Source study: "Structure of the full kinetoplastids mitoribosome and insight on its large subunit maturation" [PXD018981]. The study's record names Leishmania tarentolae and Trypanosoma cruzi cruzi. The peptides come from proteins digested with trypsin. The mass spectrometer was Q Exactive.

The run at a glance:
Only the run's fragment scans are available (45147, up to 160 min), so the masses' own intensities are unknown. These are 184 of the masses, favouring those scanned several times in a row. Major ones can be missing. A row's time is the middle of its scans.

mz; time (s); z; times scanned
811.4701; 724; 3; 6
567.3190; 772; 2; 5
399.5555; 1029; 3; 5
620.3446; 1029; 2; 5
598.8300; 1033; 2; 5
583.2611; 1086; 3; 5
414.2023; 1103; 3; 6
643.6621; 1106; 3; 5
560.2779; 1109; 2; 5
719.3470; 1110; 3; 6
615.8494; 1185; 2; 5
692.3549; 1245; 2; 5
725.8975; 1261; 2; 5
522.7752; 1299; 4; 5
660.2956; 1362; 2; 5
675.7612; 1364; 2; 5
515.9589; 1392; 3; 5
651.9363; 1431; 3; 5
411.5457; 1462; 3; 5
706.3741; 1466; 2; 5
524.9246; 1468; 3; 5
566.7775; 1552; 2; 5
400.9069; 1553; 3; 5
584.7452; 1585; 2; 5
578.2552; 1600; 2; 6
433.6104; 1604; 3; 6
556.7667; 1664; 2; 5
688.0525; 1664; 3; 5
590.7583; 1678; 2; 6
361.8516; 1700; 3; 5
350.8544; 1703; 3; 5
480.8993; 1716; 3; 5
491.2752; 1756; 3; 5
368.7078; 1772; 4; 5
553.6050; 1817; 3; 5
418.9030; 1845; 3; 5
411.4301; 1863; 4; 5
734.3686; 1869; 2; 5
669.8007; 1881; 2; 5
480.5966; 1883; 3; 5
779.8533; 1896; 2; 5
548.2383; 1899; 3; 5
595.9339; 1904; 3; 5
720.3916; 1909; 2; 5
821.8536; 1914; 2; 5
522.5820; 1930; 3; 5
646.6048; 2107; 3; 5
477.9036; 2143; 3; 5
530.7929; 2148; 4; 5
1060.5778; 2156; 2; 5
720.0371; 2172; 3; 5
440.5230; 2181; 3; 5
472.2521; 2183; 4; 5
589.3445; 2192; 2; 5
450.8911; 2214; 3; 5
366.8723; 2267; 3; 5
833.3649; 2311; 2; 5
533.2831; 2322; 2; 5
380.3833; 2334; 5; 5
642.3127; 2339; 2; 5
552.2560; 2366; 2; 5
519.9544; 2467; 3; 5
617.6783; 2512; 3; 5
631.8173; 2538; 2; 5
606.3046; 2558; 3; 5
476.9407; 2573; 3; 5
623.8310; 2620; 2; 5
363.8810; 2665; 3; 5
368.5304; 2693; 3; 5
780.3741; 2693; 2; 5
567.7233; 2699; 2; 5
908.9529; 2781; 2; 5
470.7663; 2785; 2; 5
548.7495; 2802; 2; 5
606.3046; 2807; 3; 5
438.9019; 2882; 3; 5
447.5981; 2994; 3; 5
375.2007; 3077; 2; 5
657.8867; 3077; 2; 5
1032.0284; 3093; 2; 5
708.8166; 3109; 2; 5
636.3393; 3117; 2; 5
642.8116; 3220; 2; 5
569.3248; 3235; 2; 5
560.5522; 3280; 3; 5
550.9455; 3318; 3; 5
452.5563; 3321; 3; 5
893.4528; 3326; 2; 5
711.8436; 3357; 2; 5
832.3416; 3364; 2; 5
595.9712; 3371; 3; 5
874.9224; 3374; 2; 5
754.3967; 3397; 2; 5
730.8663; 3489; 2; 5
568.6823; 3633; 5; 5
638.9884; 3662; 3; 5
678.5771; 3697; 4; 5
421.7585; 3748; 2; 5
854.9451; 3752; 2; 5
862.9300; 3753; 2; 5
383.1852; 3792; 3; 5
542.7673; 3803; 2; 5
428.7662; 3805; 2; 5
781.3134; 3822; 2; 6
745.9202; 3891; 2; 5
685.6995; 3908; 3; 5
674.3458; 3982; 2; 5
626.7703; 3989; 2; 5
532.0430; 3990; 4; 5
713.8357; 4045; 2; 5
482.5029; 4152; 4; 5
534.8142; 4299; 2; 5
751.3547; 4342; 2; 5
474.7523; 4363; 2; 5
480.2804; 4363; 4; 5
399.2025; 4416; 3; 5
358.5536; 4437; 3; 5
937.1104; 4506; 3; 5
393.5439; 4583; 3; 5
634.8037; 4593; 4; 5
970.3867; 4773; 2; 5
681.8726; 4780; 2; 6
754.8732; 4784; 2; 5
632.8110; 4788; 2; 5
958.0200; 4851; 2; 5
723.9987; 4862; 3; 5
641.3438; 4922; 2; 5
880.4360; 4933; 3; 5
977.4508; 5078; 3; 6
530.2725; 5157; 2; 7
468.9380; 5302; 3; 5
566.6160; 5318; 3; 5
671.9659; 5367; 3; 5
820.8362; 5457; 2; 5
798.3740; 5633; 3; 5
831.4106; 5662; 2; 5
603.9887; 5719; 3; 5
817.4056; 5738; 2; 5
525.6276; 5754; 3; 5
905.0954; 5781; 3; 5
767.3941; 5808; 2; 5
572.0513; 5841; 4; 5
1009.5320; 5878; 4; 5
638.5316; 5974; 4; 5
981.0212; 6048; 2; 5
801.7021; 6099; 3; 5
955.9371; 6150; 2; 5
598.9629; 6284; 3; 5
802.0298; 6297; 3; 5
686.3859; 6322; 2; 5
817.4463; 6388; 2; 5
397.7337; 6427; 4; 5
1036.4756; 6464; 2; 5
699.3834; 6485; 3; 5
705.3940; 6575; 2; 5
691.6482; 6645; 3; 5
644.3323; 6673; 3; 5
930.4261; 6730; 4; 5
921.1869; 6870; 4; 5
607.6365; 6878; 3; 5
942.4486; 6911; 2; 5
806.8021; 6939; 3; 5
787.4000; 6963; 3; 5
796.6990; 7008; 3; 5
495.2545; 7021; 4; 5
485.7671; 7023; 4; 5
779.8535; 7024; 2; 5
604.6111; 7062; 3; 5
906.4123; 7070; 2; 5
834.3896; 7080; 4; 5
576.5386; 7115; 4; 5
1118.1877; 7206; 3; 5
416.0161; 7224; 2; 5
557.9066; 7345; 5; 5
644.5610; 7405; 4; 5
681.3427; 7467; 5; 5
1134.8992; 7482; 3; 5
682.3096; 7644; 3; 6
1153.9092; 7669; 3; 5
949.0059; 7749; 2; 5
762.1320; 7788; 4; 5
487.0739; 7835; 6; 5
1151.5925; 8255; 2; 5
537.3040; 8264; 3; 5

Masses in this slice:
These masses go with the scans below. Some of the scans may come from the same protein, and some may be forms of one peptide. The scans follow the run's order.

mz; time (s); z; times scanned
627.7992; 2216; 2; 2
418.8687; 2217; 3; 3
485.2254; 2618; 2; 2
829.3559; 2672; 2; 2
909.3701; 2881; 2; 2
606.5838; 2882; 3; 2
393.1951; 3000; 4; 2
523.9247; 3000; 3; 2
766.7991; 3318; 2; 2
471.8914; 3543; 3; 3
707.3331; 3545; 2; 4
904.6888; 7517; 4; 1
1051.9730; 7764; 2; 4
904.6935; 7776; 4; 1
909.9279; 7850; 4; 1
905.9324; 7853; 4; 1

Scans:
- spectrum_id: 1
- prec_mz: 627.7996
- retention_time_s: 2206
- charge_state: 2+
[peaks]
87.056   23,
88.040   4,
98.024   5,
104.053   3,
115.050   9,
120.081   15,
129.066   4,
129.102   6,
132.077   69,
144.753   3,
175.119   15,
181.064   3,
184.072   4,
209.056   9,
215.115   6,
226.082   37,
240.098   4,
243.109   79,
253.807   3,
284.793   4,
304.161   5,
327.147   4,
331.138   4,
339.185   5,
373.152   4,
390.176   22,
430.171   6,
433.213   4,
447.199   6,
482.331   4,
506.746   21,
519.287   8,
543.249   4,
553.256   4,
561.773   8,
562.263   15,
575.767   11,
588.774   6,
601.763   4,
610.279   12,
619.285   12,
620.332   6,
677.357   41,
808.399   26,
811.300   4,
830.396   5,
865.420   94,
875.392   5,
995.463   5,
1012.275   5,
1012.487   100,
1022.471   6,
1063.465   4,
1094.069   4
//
Sequence: NQFGMGTSKER (very strong)
Interpreted peaks:
- a1, 87.056
- imm. M, 104.053
- imm. F, 120.081
- y1, 175.119
- a2, 215.115
- b2-NH3, 226.082
- b2, 243.109
- y2, 304.161
- y6²⁺, 339.185
- b3-NH3, 373.152
- b3, 390.176
- b4-NH3, 430.171
- y8²⁺, 433.213
- b4, 447.199
- y9²⁺, 506.746
- y4, 519.287
- y10-H2O²⁺, 561.773
- y10-NH3²⁺, 562.263
- p-NH3²⁺, 619.285
- y5, 620.332
- y6, 677.357
- y7, 808.399
- y8, 865.420
- y9-NH3, 995.463
- y9, 1012.487

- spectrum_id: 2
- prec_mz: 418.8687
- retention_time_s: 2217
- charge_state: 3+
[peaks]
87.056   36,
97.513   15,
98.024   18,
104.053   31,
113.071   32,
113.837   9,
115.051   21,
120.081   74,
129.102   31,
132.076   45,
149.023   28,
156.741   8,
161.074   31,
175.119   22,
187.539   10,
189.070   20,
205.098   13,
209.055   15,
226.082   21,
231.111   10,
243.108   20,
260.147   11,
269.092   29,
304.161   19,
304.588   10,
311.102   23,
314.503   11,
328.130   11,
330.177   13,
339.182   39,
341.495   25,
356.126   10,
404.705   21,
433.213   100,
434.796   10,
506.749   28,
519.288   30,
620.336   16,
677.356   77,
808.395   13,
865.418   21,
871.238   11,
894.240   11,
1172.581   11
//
Same neutral mass as scan 1, in a different charge state and at about the same time. The peaks in common include scan 1's y4, y5, y6, y6²⁺, y7, y8, y8²⁺ and y9²⁺.
Sequence: NQFGMGTSKER (very strong)
Interpreted peaks:
- a1, 87.056
- imm. M, 104.053
- imm. F, 120.081
- int GM-CO, 161.074
- y1, 175.119
- int GM, 189.070
- int FG, 205.098
- b2-NH3, 226.082
- b2, 243.108
- y4²⁺, 260.147
- y2, 304.161
- y6-H2O²⁺, 330.177
- y6²⁺, 339.182
- y7²⁺, 404.705
- y8²⁺, 433.213
- y9²⁺, 506.749
- y4, 519.288
- y5, 620.336
- y6, 677.356
- y7, 808.395
- y8, 865.418

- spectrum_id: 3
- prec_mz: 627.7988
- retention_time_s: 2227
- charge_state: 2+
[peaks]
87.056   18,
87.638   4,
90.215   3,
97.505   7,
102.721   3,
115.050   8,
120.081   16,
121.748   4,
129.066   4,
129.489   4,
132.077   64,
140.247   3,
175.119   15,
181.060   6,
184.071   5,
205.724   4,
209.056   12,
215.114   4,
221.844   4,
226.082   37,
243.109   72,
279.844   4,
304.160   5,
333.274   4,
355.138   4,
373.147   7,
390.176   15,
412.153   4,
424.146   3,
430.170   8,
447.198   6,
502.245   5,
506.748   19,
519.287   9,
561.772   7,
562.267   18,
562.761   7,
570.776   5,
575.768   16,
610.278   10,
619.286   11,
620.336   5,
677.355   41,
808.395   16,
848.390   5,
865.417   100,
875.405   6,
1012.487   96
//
Same neutral mass as scan 2, in a different charge state and at about the same time. The peaks in common include scan 2's y1, y2, y4, y5, y6, y7, y8 and y9²⁺.
Sequence: NQFGMGTSKER (very strong)
Interpreted peaks:
- a1, 87.056
- imm. F, 120.081
- y1, 175.119
- a2, 215.114
- b2-NH3, 226.082
- b2, 243.109
- y2, 304.160
- b3-NH3, 373.147
- b3, 390.176
- b4-NH3, 430.170
- b4, 447.198
- y9²⁺, 506.748
- y4, 519.287
- y10-H2O²⁺, 561.772
- y10-NH3²⁺, 562.267
- y10²⁺, 570.776
- p-NH3²⁺, 619.286
- y5, 620.336
- y6, 677.355
- y7, 808.395
- y8-NH3, 848.390
- y8, 865.417
- y9, 1012.487

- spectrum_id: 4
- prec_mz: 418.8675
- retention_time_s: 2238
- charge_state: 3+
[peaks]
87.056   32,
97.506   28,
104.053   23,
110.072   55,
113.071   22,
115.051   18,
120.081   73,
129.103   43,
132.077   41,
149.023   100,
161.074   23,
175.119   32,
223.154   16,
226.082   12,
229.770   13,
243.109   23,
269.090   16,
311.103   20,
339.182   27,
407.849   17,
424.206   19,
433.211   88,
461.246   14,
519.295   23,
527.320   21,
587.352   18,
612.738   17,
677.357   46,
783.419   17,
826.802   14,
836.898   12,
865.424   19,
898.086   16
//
Same neutral mass as scan 3, at another charge and at about the same time. Recurring here: scan 3's b2, y1, y4, y6 and y8.
Sequence: NQFGMGTSKER (very strong)
Interpreted peaks:
- a1, 87.056
- imm. M, 104.053
- imm. F, 120.081
- y1, 175.119
- b2-NH3, 226.082
- b2, 243.109
- y6²⁺, 339.182
- y8-H2O²⁺, 424.206
- y8²⁺, 433.211
- y4, 519.295
- y6, 677.357
- y8, 865.424

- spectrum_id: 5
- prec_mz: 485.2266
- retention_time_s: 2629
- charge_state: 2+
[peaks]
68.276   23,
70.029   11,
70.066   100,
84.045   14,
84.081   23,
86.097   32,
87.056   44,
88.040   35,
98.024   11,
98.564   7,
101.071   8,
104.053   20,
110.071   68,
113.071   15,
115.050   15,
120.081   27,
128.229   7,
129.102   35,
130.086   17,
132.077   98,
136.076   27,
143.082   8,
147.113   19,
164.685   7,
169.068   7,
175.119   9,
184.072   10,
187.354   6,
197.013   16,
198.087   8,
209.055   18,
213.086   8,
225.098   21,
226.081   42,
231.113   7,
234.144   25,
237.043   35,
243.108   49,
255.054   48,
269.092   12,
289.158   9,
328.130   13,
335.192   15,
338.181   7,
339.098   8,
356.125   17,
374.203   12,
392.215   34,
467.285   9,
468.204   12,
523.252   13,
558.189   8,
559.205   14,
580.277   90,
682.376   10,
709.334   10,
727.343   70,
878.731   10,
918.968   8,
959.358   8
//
Compared with scan 4, this peptide measures about 285.14 Da lighter. Shared peaks include scan 4's b2. Shifted by that mass: that scan's y6 to 392.215 (y4 here), y8 to 580.277 (y6 here).
Sequence: NQFGMGTSK (very strong)
Interpreted peaks:
- imm. Q-NH3, 84.045
- imm. K-NH3, 84.081
- a1, 87.056
- imm. Q, 101.071
- imm. M, 104.053
- imm. F, 120.081
- y1-H2O, 129.102
- y1-NH3, 130.086
- y1, 147.113
- b2-H2O, 225.098
- b2-NH3, 226.081
- y2, 234.144
- b2, 243.108
- y3, 335.192
- y4-H2O, 374.203
- y4, 392.215
- y5, 523.252
- y6, 580.277
- y7-H2O, 709.334
- y7, 727.343

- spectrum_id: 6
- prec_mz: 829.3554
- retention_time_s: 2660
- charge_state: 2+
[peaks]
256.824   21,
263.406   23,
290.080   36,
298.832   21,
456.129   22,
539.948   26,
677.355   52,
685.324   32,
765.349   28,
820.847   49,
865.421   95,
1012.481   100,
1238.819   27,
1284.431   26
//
Relative to scan 1, the neutral mass is about 403.11 Da heavier. Shared peaks include scan 1's y6, y8 and y9.
Sequence: C(cam)ENNQFGMGTSKER (strong)
Interpreted peaks:
- b2, 290.080
- y6, 677.355
- p-NH3²⁺, 820.847
- y8, 865.421
- y9, 1012.481

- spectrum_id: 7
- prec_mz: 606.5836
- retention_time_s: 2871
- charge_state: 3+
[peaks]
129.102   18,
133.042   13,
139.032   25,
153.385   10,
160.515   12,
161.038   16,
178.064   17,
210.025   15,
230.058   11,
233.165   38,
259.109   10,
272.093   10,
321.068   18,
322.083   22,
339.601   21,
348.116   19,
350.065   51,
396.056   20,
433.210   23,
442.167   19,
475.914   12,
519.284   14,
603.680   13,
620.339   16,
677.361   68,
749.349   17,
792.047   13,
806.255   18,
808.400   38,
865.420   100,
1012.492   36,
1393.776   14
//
Relative to scan 6, the neutral mass is about 160.03 Da heavier. The peaks in common include scan 6's y6, y8 and y9.
Sequence: C(cam)C(cam)ENNQFGMGTSKER (very strong)
Interpreted peaks:
- a1, 133.042
- b2, 321.068
- y8²⁺, 433.210
- y4, 519.284
- y5, 620.339
- y6, 677.361
- y13²⁺, 749.349
- b6, 806.255
- y7, 808.400
- y8, 865.420
- y9, 1012.492

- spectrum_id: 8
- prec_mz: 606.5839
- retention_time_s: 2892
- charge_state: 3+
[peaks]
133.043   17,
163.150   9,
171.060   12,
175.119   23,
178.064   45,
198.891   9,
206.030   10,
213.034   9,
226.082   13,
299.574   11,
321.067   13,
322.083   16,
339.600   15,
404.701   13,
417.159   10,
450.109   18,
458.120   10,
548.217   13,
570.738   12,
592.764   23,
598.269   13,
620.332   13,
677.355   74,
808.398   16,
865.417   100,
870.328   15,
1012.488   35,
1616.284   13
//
The same precursor as scan 7 and at about the same time. Shared peaks include that scan's b2, y5, y6, y7, y8 and y9.
Sequence: C(cam)C(cam)ENNQFGMGTSKER (very strong)
Interpreted peaks:
- a1, 133.043
- y1, 175.119
- b2, 321.067
- y7²⁺, 404.701
- b3, 450.109
- y5, 620.332
- y6, 677.355
- y7, 808.398
- y8, 865.417
- y9, 1012.488

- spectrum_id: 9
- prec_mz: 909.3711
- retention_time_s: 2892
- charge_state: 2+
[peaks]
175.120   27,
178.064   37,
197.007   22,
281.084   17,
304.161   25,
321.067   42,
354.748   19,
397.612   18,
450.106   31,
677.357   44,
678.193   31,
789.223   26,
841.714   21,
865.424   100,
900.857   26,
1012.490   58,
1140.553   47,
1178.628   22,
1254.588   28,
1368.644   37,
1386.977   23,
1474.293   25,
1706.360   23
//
Same neutral mass as scan 7, at another charge and at about the same time. Recurring here: scan 7's b2, y6, y8 and y9.
Sequence: C(cam)C(cam)ENNQFGMGTSKER (very strong)
Interpreted peaks:
- y1, 175.120
- y2, 304.161
- b2, 321.067
- b3, 450.106
- y6, 677.357
- b5, 678.193
- b6-NH3, 789.223
- y8, 865.424
- p-NH3²⁺, 900.857
- y9, 1012.490
- y10, 1140.553
- y11, 1254.588
- y12, 1368.644

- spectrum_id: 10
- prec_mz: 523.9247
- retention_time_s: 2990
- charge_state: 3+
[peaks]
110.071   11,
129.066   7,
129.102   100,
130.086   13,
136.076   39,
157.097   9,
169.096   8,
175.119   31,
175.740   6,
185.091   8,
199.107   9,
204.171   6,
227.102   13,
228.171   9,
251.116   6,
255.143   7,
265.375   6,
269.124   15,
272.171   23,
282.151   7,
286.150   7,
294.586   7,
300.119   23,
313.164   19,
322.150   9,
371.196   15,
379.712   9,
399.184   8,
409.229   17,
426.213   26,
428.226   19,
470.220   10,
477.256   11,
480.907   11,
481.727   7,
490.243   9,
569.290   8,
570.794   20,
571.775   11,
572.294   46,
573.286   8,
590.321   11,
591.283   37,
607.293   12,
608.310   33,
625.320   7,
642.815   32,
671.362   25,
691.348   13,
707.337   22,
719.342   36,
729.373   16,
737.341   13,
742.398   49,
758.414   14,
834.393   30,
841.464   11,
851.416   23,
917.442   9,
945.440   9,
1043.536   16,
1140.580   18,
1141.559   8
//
Sequence: ERAAYQPEMYRR (very strong)
Interpreted peaks:
- imm. Y, 136.076
- y1, 175.119
- b2-NH3, 269.124
- b2, 286.150
- y4²⁺, 313.164
- y6²⁺, 426.213
- b4, 428.226
- y3-NH3, 477.256
- y11³⁺, 480.907
- y7-NH3²⁺, 481.727
- y7²⁺, 490.243
- y8²⁺, 571.775
- b5-H2O, 573.286
- b5, 591.283
- y9²⁺, 607.293
- y4, 625.320
- y10²⁺, 642.815
- a6, 691.348
- b6, 719.342
- y5-NH3, 737.341
- y6-NH3, 834.393
- y6, 851.416
- a8, 917.442
- b8, 945.440
Probably co-isolated: VKTTPSDVAVYHPR (3+), giving b2 228.171, y2 272.171, y3 409.229, y4 572.294, y5 671.362, b7 729.373, y6 742.398, y7 841.464, y10 1140.580

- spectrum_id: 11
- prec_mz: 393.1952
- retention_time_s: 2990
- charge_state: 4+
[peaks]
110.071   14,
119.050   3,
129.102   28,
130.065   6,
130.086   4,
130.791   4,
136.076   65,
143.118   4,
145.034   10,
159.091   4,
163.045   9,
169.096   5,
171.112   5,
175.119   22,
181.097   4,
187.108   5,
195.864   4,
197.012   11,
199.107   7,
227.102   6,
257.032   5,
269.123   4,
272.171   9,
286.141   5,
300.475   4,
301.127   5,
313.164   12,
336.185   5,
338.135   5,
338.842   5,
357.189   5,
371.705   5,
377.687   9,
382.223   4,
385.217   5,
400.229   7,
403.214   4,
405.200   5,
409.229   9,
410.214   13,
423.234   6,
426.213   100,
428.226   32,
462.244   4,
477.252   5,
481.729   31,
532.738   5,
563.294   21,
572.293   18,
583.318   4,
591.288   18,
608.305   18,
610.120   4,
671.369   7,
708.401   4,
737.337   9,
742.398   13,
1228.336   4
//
Same neutral mass as scan 10, at another charge and at about the same time. The peaks in common include that scan's b4, b5, y1, y4²⁺ and y6²⁺.
Sequence: ERAAYQPEMYRR (very strong)
Interpreted peaks:
- imm. Y, 136.076
- y1, 175.119
- int PE-CO, 199.107
- int PE, 227.102
- b2-NH3, 269.123
- y4²⁺, 313.164
- b3, 357.189
- y5²⁺, 377.687
- a4, 400.229
- y9³⁺, 405.200
- b4-H2O, 410.214
- y6²⁺, 426.213
- b4, 428.226
- int RAAY, 462.244
- y3-NH3, 477.252
- y7-NH3²⁺, 481.729
- a5, 563.294
- b5, 591.288
- y5-NH3, 737.337

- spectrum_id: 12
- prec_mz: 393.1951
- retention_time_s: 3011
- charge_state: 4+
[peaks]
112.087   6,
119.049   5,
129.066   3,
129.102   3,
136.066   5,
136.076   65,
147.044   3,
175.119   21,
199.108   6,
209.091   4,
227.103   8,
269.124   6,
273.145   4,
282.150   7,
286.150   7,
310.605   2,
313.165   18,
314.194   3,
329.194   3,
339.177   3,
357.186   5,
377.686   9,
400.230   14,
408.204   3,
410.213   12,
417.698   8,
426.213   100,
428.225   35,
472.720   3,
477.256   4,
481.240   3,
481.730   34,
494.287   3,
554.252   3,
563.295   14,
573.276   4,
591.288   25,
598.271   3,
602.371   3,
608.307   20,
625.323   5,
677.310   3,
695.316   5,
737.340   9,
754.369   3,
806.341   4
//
The same precursor as scan 11 and at about the same time. The peaks in common include scan 11's b3, b4, b5, y1, y4²⁺, y5²⁺ and y6²⁺.
Sequence: ERAAYQPEMYRR (very strong)
Interpreted peaks:
- imm. R-NH3, 112.087
- imm. Y, 136.076
- y1, 175.119
- int PE-CO, 199.108
- int PE-H2O, 209.091
- int PE, 227.103
- b2-NH3, 269.124
- b2, 286.150
- y4²⁺, 313.165
- y2-NH3, 314.194
- a3, 329.194
- b3-H2O, 339.177
- b3, 357.186
- y5²⁺, 377.686
- a4, 400.230
- b4-H2O, 410.213
- y6-NH3²⁺, 417.698
- y6²⁺, 426.213
- b4, 428.225
- y3-NH3, 477.256
- y7-H2O²⁺, 481.240
- y7-NH3²⁺, 481.730
- y3, 494.287
- a5, 563.295
- b5-H2O, 573.276
- b5, 591.288
- y4, 625.323
- int PEMYR, 677.310
- y5-NH3, 737.340
- y5, 754.369

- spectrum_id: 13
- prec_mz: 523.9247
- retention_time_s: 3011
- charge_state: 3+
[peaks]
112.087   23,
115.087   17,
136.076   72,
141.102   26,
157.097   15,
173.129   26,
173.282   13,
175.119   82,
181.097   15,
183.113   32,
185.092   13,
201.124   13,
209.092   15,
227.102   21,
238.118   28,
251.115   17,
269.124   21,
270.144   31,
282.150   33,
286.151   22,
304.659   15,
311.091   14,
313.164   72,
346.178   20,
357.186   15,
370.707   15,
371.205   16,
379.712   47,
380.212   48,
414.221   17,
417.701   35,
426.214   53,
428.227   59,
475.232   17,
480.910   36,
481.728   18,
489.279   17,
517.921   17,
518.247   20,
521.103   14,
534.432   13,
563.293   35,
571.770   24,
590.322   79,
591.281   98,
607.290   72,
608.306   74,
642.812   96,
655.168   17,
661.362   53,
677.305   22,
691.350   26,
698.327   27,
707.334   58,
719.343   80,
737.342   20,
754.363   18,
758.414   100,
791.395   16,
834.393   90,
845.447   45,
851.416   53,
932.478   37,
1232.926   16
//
The same precursor as scan 10 and at about the same time. Shared peaks include scan 10's y1, y4²⁺, y6, y6²⁺, y8²⁺, y9²⁺, y10²⁺ and y11³⁺.
Sequence: ERAAYQPEMYRR (very strong)
Interpreted peaks:
- imm. R-NH3, 112.087
- imm. Y, 136.076
- y1, 175.119
- int PE-H2O, 209.092
- int PE, 227.102
- b2-NH3, 269.124
- b2, 286.151
- y4²⁺, 313.164
- b3, 357.186
- y6-NH3²⁺, 417.701
- y6²⁺, 426.214
- b4, 428.227
- y11³⁺, 480.910
- y7-NH3²⁺, 481.728
- p-H2O³⁺, 517.921
- p-NH3³⁺, 518.247
- a5, 563.293
- y8²⁺, 571.770
- b5, 591.281
- y9²⁺, 607.290
- y10²⁺, 642.812
- int PEMYR, 677.305
- a6, 691.350
- b11²⁺, 698.327
- b6, 719.343
- y5-NH3, 737.342
- y5, 754.363
- y6-NH3, 834.393
- y6, 851.416
Probably co-isolated: LSSPATLNSR (2+), giving b2 201.124, y4 489.279, y5 590.322, y6 661.362, y7 758.414, y8 845.447, y9 932.478

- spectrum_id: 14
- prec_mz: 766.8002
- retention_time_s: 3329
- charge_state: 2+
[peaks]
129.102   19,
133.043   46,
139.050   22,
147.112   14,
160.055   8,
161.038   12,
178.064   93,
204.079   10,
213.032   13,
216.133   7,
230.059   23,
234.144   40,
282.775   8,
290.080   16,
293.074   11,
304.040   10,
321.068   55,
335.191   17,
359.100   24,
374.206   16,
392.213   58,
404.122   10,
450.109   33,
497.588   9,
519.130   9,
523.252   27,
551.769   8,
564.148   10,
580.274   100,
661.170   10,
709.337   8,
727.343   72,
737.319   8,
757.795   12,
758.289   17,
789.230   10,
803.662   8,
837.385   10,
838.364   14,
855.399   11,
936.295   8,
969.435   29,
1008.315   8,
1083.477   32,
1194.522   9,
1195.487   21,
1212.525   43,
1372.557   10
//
Compared with scan 9, the neutral mass is about 285.14 Da lighter. Recurring here: that scan's b2 and b3. Moved by the same mass: scan 9's y6 to 392.213 (y4 here), y8 to 580.274 (y6 here), y9 to 727.343 (y7 here), y10 to 855.399 (y8 here), y11 to 969.435 (y9 here).
Sequence: C(cam)C(cam)ENNQFGMGTSK (very strong)
Interpreted peaks:
- y1-H2O, 129.102
- a1, 133.043
- y1, 147.112
- y2-H2O, 216.133
- y2, 234.144
- int C(cam)E, 290.080
- a2, 293.074
- b2, 321.068
- y3, 335.191
- y4-H2O, 374.206
- y4, 392.213
- int C(cam)EN, 404.122
- b3, 450.109
- y5, 523.252
- b4, 564.148
- y6, 580.274
- b5-NH3, 661.170
- y7-H2O, 709.337
- y7, 727.343
- p-H2O²⁺, 757.795
- p-NH3²⁺, 758.289
- b6-NH3, 789.230
- y8-H2O, 837.385
- y8, 855.399
- b7-NH3, 936.295
- y9, 969.435
- y10, 1083.477
- y11-H2O, 1194.522
- y11, 1212.525
- y12, 1372.557

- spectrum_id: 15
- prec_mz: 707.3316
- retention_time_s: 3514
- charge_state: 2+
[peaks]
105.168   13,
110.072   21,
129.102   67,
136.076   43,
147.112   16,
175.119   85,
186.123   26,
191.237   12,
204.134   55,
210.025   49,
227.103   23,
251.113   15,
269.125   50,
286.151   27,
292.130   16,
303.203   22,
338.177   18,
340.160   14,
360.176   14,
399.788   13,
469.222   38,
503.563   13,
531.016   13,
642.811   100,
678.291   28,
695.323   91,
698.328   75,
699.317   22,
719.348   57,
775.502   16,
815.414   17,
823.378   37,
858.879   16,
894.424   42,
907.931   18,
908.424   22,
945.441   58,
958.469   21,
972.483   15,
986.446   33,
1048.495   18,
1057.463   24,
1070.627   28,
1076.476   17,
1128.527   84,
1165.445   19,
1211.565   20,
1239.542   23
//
Against scan 12, this peptide measures about 156.10 Da lighter. The peaks in common include that scan's b2 and y1. Moved by the same mass: that scan's y3 to 338.177 (y2 here), y4 to 469.222 (y3 here).
Sequence: ERAAYQPEMYR (very strong)
Interpreted peaks:
- imm. Y, 136.076
- y1, 175.119
- int PE, 227.103
- b2-NH3, 269.125
- b2, 286.151
- int YQ, 292.130
- y2, 338.177
- b3-NH3, 340.160
- b6²⁺, 360.176
- y3, 469.222
- y10²⁺, 642.811
- y5-NH3, 678.291
- y5, 695.323
- p-H2O²⁺, 698.328
- b6, 719.348
- y6, 823.378
- b8, 945.441
- y7, 986.446
- a9, 1048.495
- y8, 1057.463
- b9, 1076.476
- y9, 1128.527
- b10, 1239.542

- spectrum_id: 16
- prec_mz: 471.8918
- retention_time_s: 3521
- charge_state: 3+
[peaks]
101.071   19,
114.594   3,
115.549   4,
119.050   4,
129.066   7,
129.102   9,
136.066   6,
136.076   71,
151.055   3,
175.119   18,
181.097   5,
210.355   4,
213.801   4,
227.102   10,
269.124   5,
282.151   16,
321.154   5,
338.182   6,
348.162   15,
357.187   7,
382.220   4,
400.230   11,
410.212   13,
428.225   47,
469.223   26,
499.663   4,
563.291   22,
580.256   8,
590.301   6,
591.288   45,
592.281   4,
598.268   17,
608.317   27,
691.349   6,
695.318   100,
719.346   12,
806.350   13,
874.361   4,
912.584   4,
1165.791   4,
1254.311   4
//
The same neutral mass as scan 15, at another charge and at about the same time. Recurring here: scan 15's b6, y1, y2, y3 and y5.
Sequence: ERAAYQPEMYR (very strong)
Interpreted peaks:
- imm. Q, 101.071
- imm. Y, 136.076
- y1, 175.119
- int PE, 227.102
- b2-NH3, 269.124
- y2-NH3, 321.154
- y2, 338.182
- y5²⁺, 348.162
- b3, 357.187
- a4, 400.230
- b4-H2O, 410.212
- b4, 428.225
- y3, 469.223
- a5, 563.291
- y4-H2O, 580.256
- b5, 591.288
- y4, 598.268
- a6, 691.349
- y5, 695.318
- b6, 719.346
- y6-NH3, 806.350

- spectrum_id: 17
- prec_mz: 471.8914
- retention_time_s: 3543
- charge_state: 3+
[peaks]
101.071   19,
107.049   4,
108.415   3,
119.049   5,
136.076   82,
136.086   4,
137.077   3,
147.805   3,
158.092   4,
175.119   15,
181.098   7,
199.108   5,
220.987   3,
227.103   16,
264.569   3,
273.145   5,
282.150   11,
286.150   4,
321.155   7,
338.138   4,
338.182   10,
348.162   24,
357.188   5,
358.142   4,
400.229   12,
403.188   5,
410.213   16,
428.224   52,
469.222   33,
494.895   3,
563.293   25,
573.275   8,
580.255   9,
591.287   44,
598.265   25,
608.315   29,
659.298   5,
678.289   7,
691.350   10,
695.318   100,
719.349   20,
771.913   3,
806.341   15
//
Same precursor as scan 16 and at about the same time. The peaks in common include that scan's b5, b6, y1, y2, y3, y4, y5 and y5²⁺.
Sequence: ERAAYQPEMYR (very strong)
Interpreted peaks:
- imm. Q, 101.071
- imm. Y, 136.076
- imm. Y M+1, 137.077
- y1-NH3, 158.092
- y1, 175.119
- int PE-CO, 199.108
- int PE, 227.103
- b2, 286.150
- y2-NH3, 321.155
- y2, 338.182
- y5²⁺, 348.162
- b3, 357.188
- int PEM, 358.142
- a4, 400.229
- y6-H2O²⁺, 403.188
- b4-H2O, 410.213
- b4, 428.224
- y3, 469.222
- a5, 563.293
- b5-H2O, 573.275
- y4-H2O, 580.255
- b5, 591.287
- y4, 598.265
- y5-NH3, 678.289
- a6, 691.350
- y5, 695.318
- b6, 719.349

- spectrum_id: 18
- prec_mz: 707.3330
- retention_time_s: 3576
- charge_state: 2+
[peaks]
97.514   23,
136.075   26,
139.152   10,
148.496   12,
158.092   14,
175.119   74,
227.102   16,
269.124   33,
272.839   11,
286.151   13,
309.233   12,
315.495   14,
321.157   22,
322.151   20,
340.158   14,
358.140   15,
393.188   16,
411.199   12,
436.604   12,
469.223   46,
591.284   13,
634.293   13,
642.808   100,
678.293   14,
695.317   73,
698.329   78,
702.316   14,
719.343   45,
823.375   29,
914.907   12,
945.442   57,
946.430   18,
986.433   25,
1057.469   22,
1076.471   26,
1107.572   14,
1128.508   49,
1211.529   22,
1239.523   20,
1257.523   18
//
The same neutral mass as scan 17, in a different charge state. Shared peaks include that scan's b2, b5, b6, y1, y3 and y5.
Sequence: ERAAYQPEMYR (very strong)
Interpreted peaks:
- imm. Y, 136.075
- y1-NH3, 158.092
- y1, 175.119
- int PE, 227.102
- b2-NH3, 269.124
- b2, 286.151
- y2-NH3, 321.157
- b3-NH3, 340.158
- int PEM, 358.140
- b4-NH3, 411.199
- y3, 469.223
- b5, 591.284
- y10-NH3²⁺, 634.293
- y10²⁺, 642.808
- y5-NH3, 678.293
- y5, 695.317
- p-H2O²⁺, 698.329
- b6-NH3, 702.316
- b6, 719.343
- y6, 823.375
- b8, 945.442
- y7, 986.433
- y8, 1057.469
- b9, 1076.471
- y9, 1128.508
- b10, 1239.523

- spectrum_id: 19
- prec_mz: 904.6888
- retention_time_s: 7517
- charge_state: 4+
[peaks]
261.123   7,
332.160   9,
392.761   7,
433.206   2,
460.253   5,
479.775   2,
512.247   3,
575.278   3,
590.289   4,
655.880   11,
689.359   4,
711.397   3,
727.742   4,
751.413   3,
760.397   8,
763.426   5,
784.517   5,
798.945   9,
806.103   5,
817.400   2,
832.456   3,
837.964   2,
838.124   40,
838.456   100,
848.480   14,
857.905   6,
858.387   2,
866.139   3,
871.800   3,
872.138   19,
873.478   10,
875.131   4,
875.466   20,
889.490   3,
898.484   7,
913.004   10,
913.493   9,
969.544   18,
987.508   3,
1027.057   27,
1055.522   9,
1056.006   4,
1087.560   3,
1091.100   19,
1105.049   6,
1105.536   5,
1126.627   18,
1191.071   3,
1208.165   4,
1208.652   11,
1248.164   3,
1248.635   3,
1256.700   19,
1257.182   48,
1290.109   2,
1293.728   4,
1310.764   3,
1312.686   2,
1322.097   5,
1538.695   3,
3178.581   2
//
Sequence: AAYQPEMYRRGDYIPGLQVDGM(ox)DVLAVQEGTR picked at isotope +1 (strong)
Interpreted peaks:
- y5, 590.289
- y6, 689.359
- y7, 760.397
- y15²⁺, 817.400
- b14²⁺, 857.905
- y8, 873.478
- b18²⁺, 1055.522
- y10, 1087.560
- b19²⁺, 1105.049
- b21²⁺, 1191.071
- b23²⁺, 1322.097

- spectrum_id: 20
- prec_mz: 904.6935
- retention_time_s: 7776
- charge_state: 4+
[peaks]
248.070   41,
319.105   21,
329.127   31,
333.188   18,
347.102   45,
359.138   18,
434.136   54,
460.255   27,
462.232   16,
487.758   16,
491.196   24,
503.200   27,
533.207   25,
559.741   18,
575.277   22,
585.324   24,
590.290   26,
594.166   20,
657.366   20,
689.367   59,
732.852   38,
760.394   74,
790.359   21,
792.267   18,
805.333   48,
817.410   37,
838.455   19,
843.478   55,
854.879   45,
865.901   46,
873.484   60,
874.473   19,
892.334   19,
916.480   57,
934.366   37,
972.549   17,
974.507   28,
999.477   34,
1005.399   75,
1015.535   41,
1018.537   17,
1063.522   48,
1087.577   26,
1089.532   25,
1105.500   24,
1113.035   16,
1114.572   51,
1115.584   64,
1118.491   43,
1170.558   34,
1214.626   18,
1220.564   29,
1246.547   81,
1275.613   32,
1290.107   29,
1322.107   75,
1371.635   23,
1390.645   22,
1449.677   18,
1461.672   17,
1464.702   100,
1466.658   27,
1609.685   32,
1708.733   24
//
Sequence: AAYQPEM(ox)YRRGDYIPGLQVDGMDVLAVQEGTR picked at isotope +1 (strong)
Interpreted peaks:
- y3, 333.188
- y4, 462.232
- y5, 590.290
- y6, 689.367
- y7, 760.394
- b14²⁺, 865.901
- y8, 873.484
- y9, 972.549
- b17²⁺, 999.477
- b18²⁺, 1063.522
- y10, 1087.577
- b19²⁺, 1113.035
- b20²⁺, 1170.558
- b23²⁺, 1322.107
- b24²⁺, 1371.635
- y13, 1390.645

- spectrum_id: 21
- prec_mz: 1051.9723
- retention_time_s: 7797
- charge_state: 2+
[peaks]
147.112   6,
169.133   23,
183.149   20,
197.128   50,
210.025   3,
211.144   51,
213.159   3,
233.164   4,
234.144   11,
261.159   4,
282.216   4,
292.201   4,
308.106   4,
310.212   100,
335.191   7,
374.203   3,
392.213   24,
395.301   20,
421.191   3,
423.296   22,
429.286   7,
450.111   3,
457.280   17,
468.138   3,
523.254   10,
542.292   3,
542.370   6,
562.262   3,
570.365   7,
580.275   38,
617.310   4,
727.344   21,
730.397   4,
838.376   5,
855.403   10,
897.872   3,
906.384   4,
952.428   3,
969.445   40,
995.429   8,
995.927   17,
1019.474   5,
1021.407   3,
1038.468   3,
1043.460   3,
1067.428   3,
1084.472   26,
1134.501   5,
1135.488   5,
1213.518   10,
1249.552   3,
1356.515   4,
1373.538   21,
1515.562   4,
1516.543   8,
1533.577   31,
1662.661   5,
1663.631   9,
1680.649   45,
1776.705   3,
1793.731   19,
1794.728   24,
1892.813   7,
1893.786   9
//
Compared with scan 14, this peptide measures about 570.34 Da heavier. Recurring here: scan 14's y2, y3, y4, y5, y6, y7, y8 and y9. Moved by the same mass: scan 14's b4 to 1134.501 (b9 here).
Sequence: IPVIFC(cam)C(cam)EN(deam)NQFGMGTSK (very strong)
Interpreted peaks:
- y1, 147.112
- int PV-CO, 169.133
- a2, 183.149
- int PV, 197.128
- b2, 211.144
- int VI, 213.159
- int IF-CO, 233.164
- y2, 234.144
- int IF, 261.159
- a3, 282.216
- b3-H2O, 292.201
- int FC(cam), 308.106
- b3, 310.212
- y3, 335.191
- y4-H2O, 374.203
- y4, 392.213
- a4, 395.301
- int IFC(cam), 421.191
- b4, 423.296
- int C(cam)C(cam)E, 450.111
- int PVIF, 457.280
- int FC(cam)C(cam), 468.138
- y5, 523.254
- a5, 542.370
- y6-H2O, 562.262
- b5, 570.365
- y6, 580.275
- int PVIFC(cam), 617.310
- y7, 727.344
- b6, 730.397
- y8-NH3, 838.376
- y8, 855.403
- y9-NH3, 952.428
- y9, 969.445
- y17²⁺, 995.429
- y17²⁺ M+1, 995.927
- b8, 1019.474
- p-NH3²⁺, 1043.460
- y10, 1084.472
- b9, 1134.501
- y11, 1213.518
- y12-NH3, 1356.515
- y12, 1373.538
- y13-H2O, 1515.562
- y13-NH3, 1516.543
- y13, 1533.577
- y14-NH3, 1663.631
- y14, 1680.649
- y15-NH3, 1776.705
- y15, 1793.731
- y15 M+1, 1794.728
- y16, 1892.813

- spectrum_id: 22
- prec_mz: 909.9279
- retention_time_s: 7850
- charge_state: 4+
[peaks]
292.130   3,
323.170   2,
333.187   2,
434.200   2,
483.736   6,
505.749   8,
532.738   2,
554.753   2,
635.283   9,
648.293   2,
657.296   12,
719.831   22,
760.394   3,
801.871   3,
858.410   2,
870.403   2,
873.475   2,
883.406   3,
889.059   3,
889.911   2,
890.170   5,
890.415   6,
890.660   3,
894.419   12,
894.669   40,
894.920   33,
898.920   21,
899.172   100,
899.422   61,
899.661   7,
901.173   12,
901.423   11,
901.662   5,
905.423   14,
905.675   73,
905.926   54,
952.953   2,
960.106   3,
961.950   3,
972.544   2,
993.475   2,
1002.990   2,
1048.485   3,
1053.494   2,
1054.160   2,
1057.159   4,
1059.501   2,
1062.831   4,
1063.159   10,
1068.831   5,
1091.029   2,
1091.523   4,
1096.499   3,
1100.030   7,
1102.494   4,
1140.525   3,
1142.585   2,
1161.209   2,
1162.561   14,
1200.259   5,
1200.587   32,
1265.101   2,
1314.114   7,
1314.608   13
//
Sequence: AAYQPEMYRRGDYIPGLQVDGMDVLAVQEGTR with a calcium ion in place of two protons (+37.947 Da) (unlocalised) (weak)
Interpreted peaks:
- y3, 333.187
- b4, 434.200
- y10-NH3²⁺, 554.753
- y12-H2O²⁺, 648.293
- y12²⁺, 657.296
- b12²⁺, 719.831
- y7, 760.394
- y8, 873.475
- b23³⁺, 889.059
- p-H2O⁴⁺, 905.423
- p-NH3⁴⁺, 905.675
- p-NH3⁴⁺ M+1, 905.926
- y18-H2O²⁺, 952.953
- y18²⁺, 961.950
- y9, 972.544
- y20-H2O²⁺, 1091.029
- y20-NH3²⁺, 1091.523
- y20²⁺, 1100.030
- b20²⁺, 1162.561

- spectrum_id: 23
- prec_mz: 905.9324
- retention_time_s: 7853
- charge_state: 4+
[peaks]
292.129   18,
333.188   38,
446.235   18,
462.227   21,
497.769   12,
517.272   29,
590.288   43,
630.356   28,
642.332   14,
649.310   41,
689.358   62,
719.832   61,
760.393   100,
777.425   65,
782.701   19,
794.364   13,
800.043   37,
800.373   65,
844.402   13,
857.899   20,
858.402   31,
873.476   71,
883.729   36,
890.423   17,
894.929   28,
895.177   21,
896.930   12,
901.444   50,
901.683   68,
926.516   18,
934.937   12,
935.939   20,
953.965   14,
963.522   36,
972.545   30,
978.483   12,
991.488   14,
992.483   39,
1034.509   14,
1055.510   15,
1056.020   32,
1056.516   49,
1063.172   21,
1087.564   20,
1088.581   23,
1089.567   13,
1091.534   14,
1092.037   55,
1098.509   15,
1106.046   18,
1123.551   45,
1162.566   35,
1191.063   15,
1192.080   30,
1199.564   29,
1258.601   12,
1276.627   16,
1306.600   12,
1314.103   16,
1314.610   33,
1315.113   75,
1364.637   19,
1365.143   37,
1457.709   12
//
Sequence: AAYQPEMYRRGDYIPGLQVDGMDVLAVQEGTR with a sodium ion in place of a proton (+21.982 Da); the site is not settled (weak)
Interpreted peaks:
- int YQ, 292.129
- y3, 333.188
- y4, 462.227
- y5, 590.288
- y12²⁺, 649.310
- y6, 689.358
- b12²⁺, 719.832
- y7, 760.393
- b14²⁺, 857.899
- b14²⁺ M+1, 858.402
- y8, 873.476
- b23³⁺, 883.729
- y17-NH3²⁺, 896.930
- p-NH3⁴⁺, 901.683
- b16²⁺, 934.937
- y18²⁺, 953.965
- y9, 972.545
- b17²⁺, 991.488
- b18²⁺, 1055.510
- b18²⁺ M+1, 1056.020
- b18²⁺ M+2, 1056.516
- y28³⁺, 1063.172
- y10-H2O, 1091.534
- y20²⁺, 1092.037
- b20²⁺, 1162.566
- b21²⁺, 1191.063
- b11-NH3, 1306.600

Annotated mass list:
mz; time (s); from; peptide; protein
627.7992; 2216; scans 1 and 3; NQFGMGTSKER; Pyruvate dehydrogenase E1 component subunit alpha (O96865)
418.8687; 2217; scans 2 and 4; NQFGMGTSKER; Pyruvate dehydrogenase E1 component subunit alpha (O96865)
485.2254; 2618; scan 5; NQFGMGTSK; Pyruvate dehydrogenase E1 component subunit alpha (O96865)
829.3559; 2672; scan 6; C(cam)ENNQFGMGTSKER; Pyruvate dehydrogenase E1 component subunit alpha (O96865)
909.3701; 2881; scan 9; C(cam)C(cam)ENNQFGMGTSKER; Pyruvate dehydrogenase E1 component subunit alpha (O96865)
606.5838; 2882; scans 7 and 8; C(cam)C(cam)ENNQFGMGTSKER; Pyruvate dehydrogenase E1 component subunit alpha (O96865)
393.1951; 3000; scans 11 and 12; ERAAYQPEMYRR; Pyruvate dehydrogenase E1 component subunit alpha (O96865)
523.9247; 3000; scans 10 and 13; ERAAYQPEMYRR; Pyruvate dehydrogenase E1 component subunit alpha (O96865)
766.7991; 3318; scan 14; C(cam)C(cam)ENNQFGMGTSK; Pyruvate dehydrogenase E1 component subunit alpha (O96865)
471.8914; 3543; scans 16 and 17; ERAAYQPEMYR; Pyruvate dehydrogenase E1 component subunit alpha (O96865)
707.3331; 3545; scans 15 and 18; ERAAYQPEMYR; Pyruvate dehydrogenase E1 component subunit alpha (O96865)
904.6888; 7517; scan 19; AAYQPEMYRRGDYIPGLQVDGM(ox)DVLAVQEGTR picked at isotope +1; Pyruvate dehydrogenase E1 component subunit alpha (O96865)
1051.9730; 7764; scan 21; IPVIFC(cam)C(cam)EN(deam)NQFGMGTSK; Pyruvate dehydrogenase E1 component subunit alpha (O96865)
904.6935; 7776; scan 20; AAYQPEM(ox)YRRGDYIPGLQVDGMDVLAVQEGTR picked at isotope +1; Pyruvate dehydrogenase E1 component subunit alpha (O96865)
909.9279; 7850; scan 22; AAYQPEMYRRGDYIPGLQVDGMDVLAVQEGTR with a calcium ion in place of two protons (+37.947 Da); the site is not settled (only a guess); Pyruvate dehydrogenase E1 component subunit alpha (O96865), if the peptide is right
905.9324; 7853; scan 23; AAYQPEMYRRGDYIPGLQVDGMDVLAVQEGTR, carrying a sodium ion in place of a proton (+21.982 Da) at an undetermined site (only a guess); Pyruvate dehydrogenase E1 component subunit alpha (O96865), if the peptide is right

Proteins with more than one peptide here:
- Scans 1, 2, 3, 4, 5, 6, 7, 8, 9, 10, 11, 12, 13, 14, 15, 16, 17, 18, 19, 20 and 21: 9 peptides of Pyruvate dehydrogenase E1 component subunit alpha (C3747_2g671, O96865, Trypanosoma cruzi). These scans cover residues 207-258 of its 378 residues. Scans 22 and 23 may belong here too.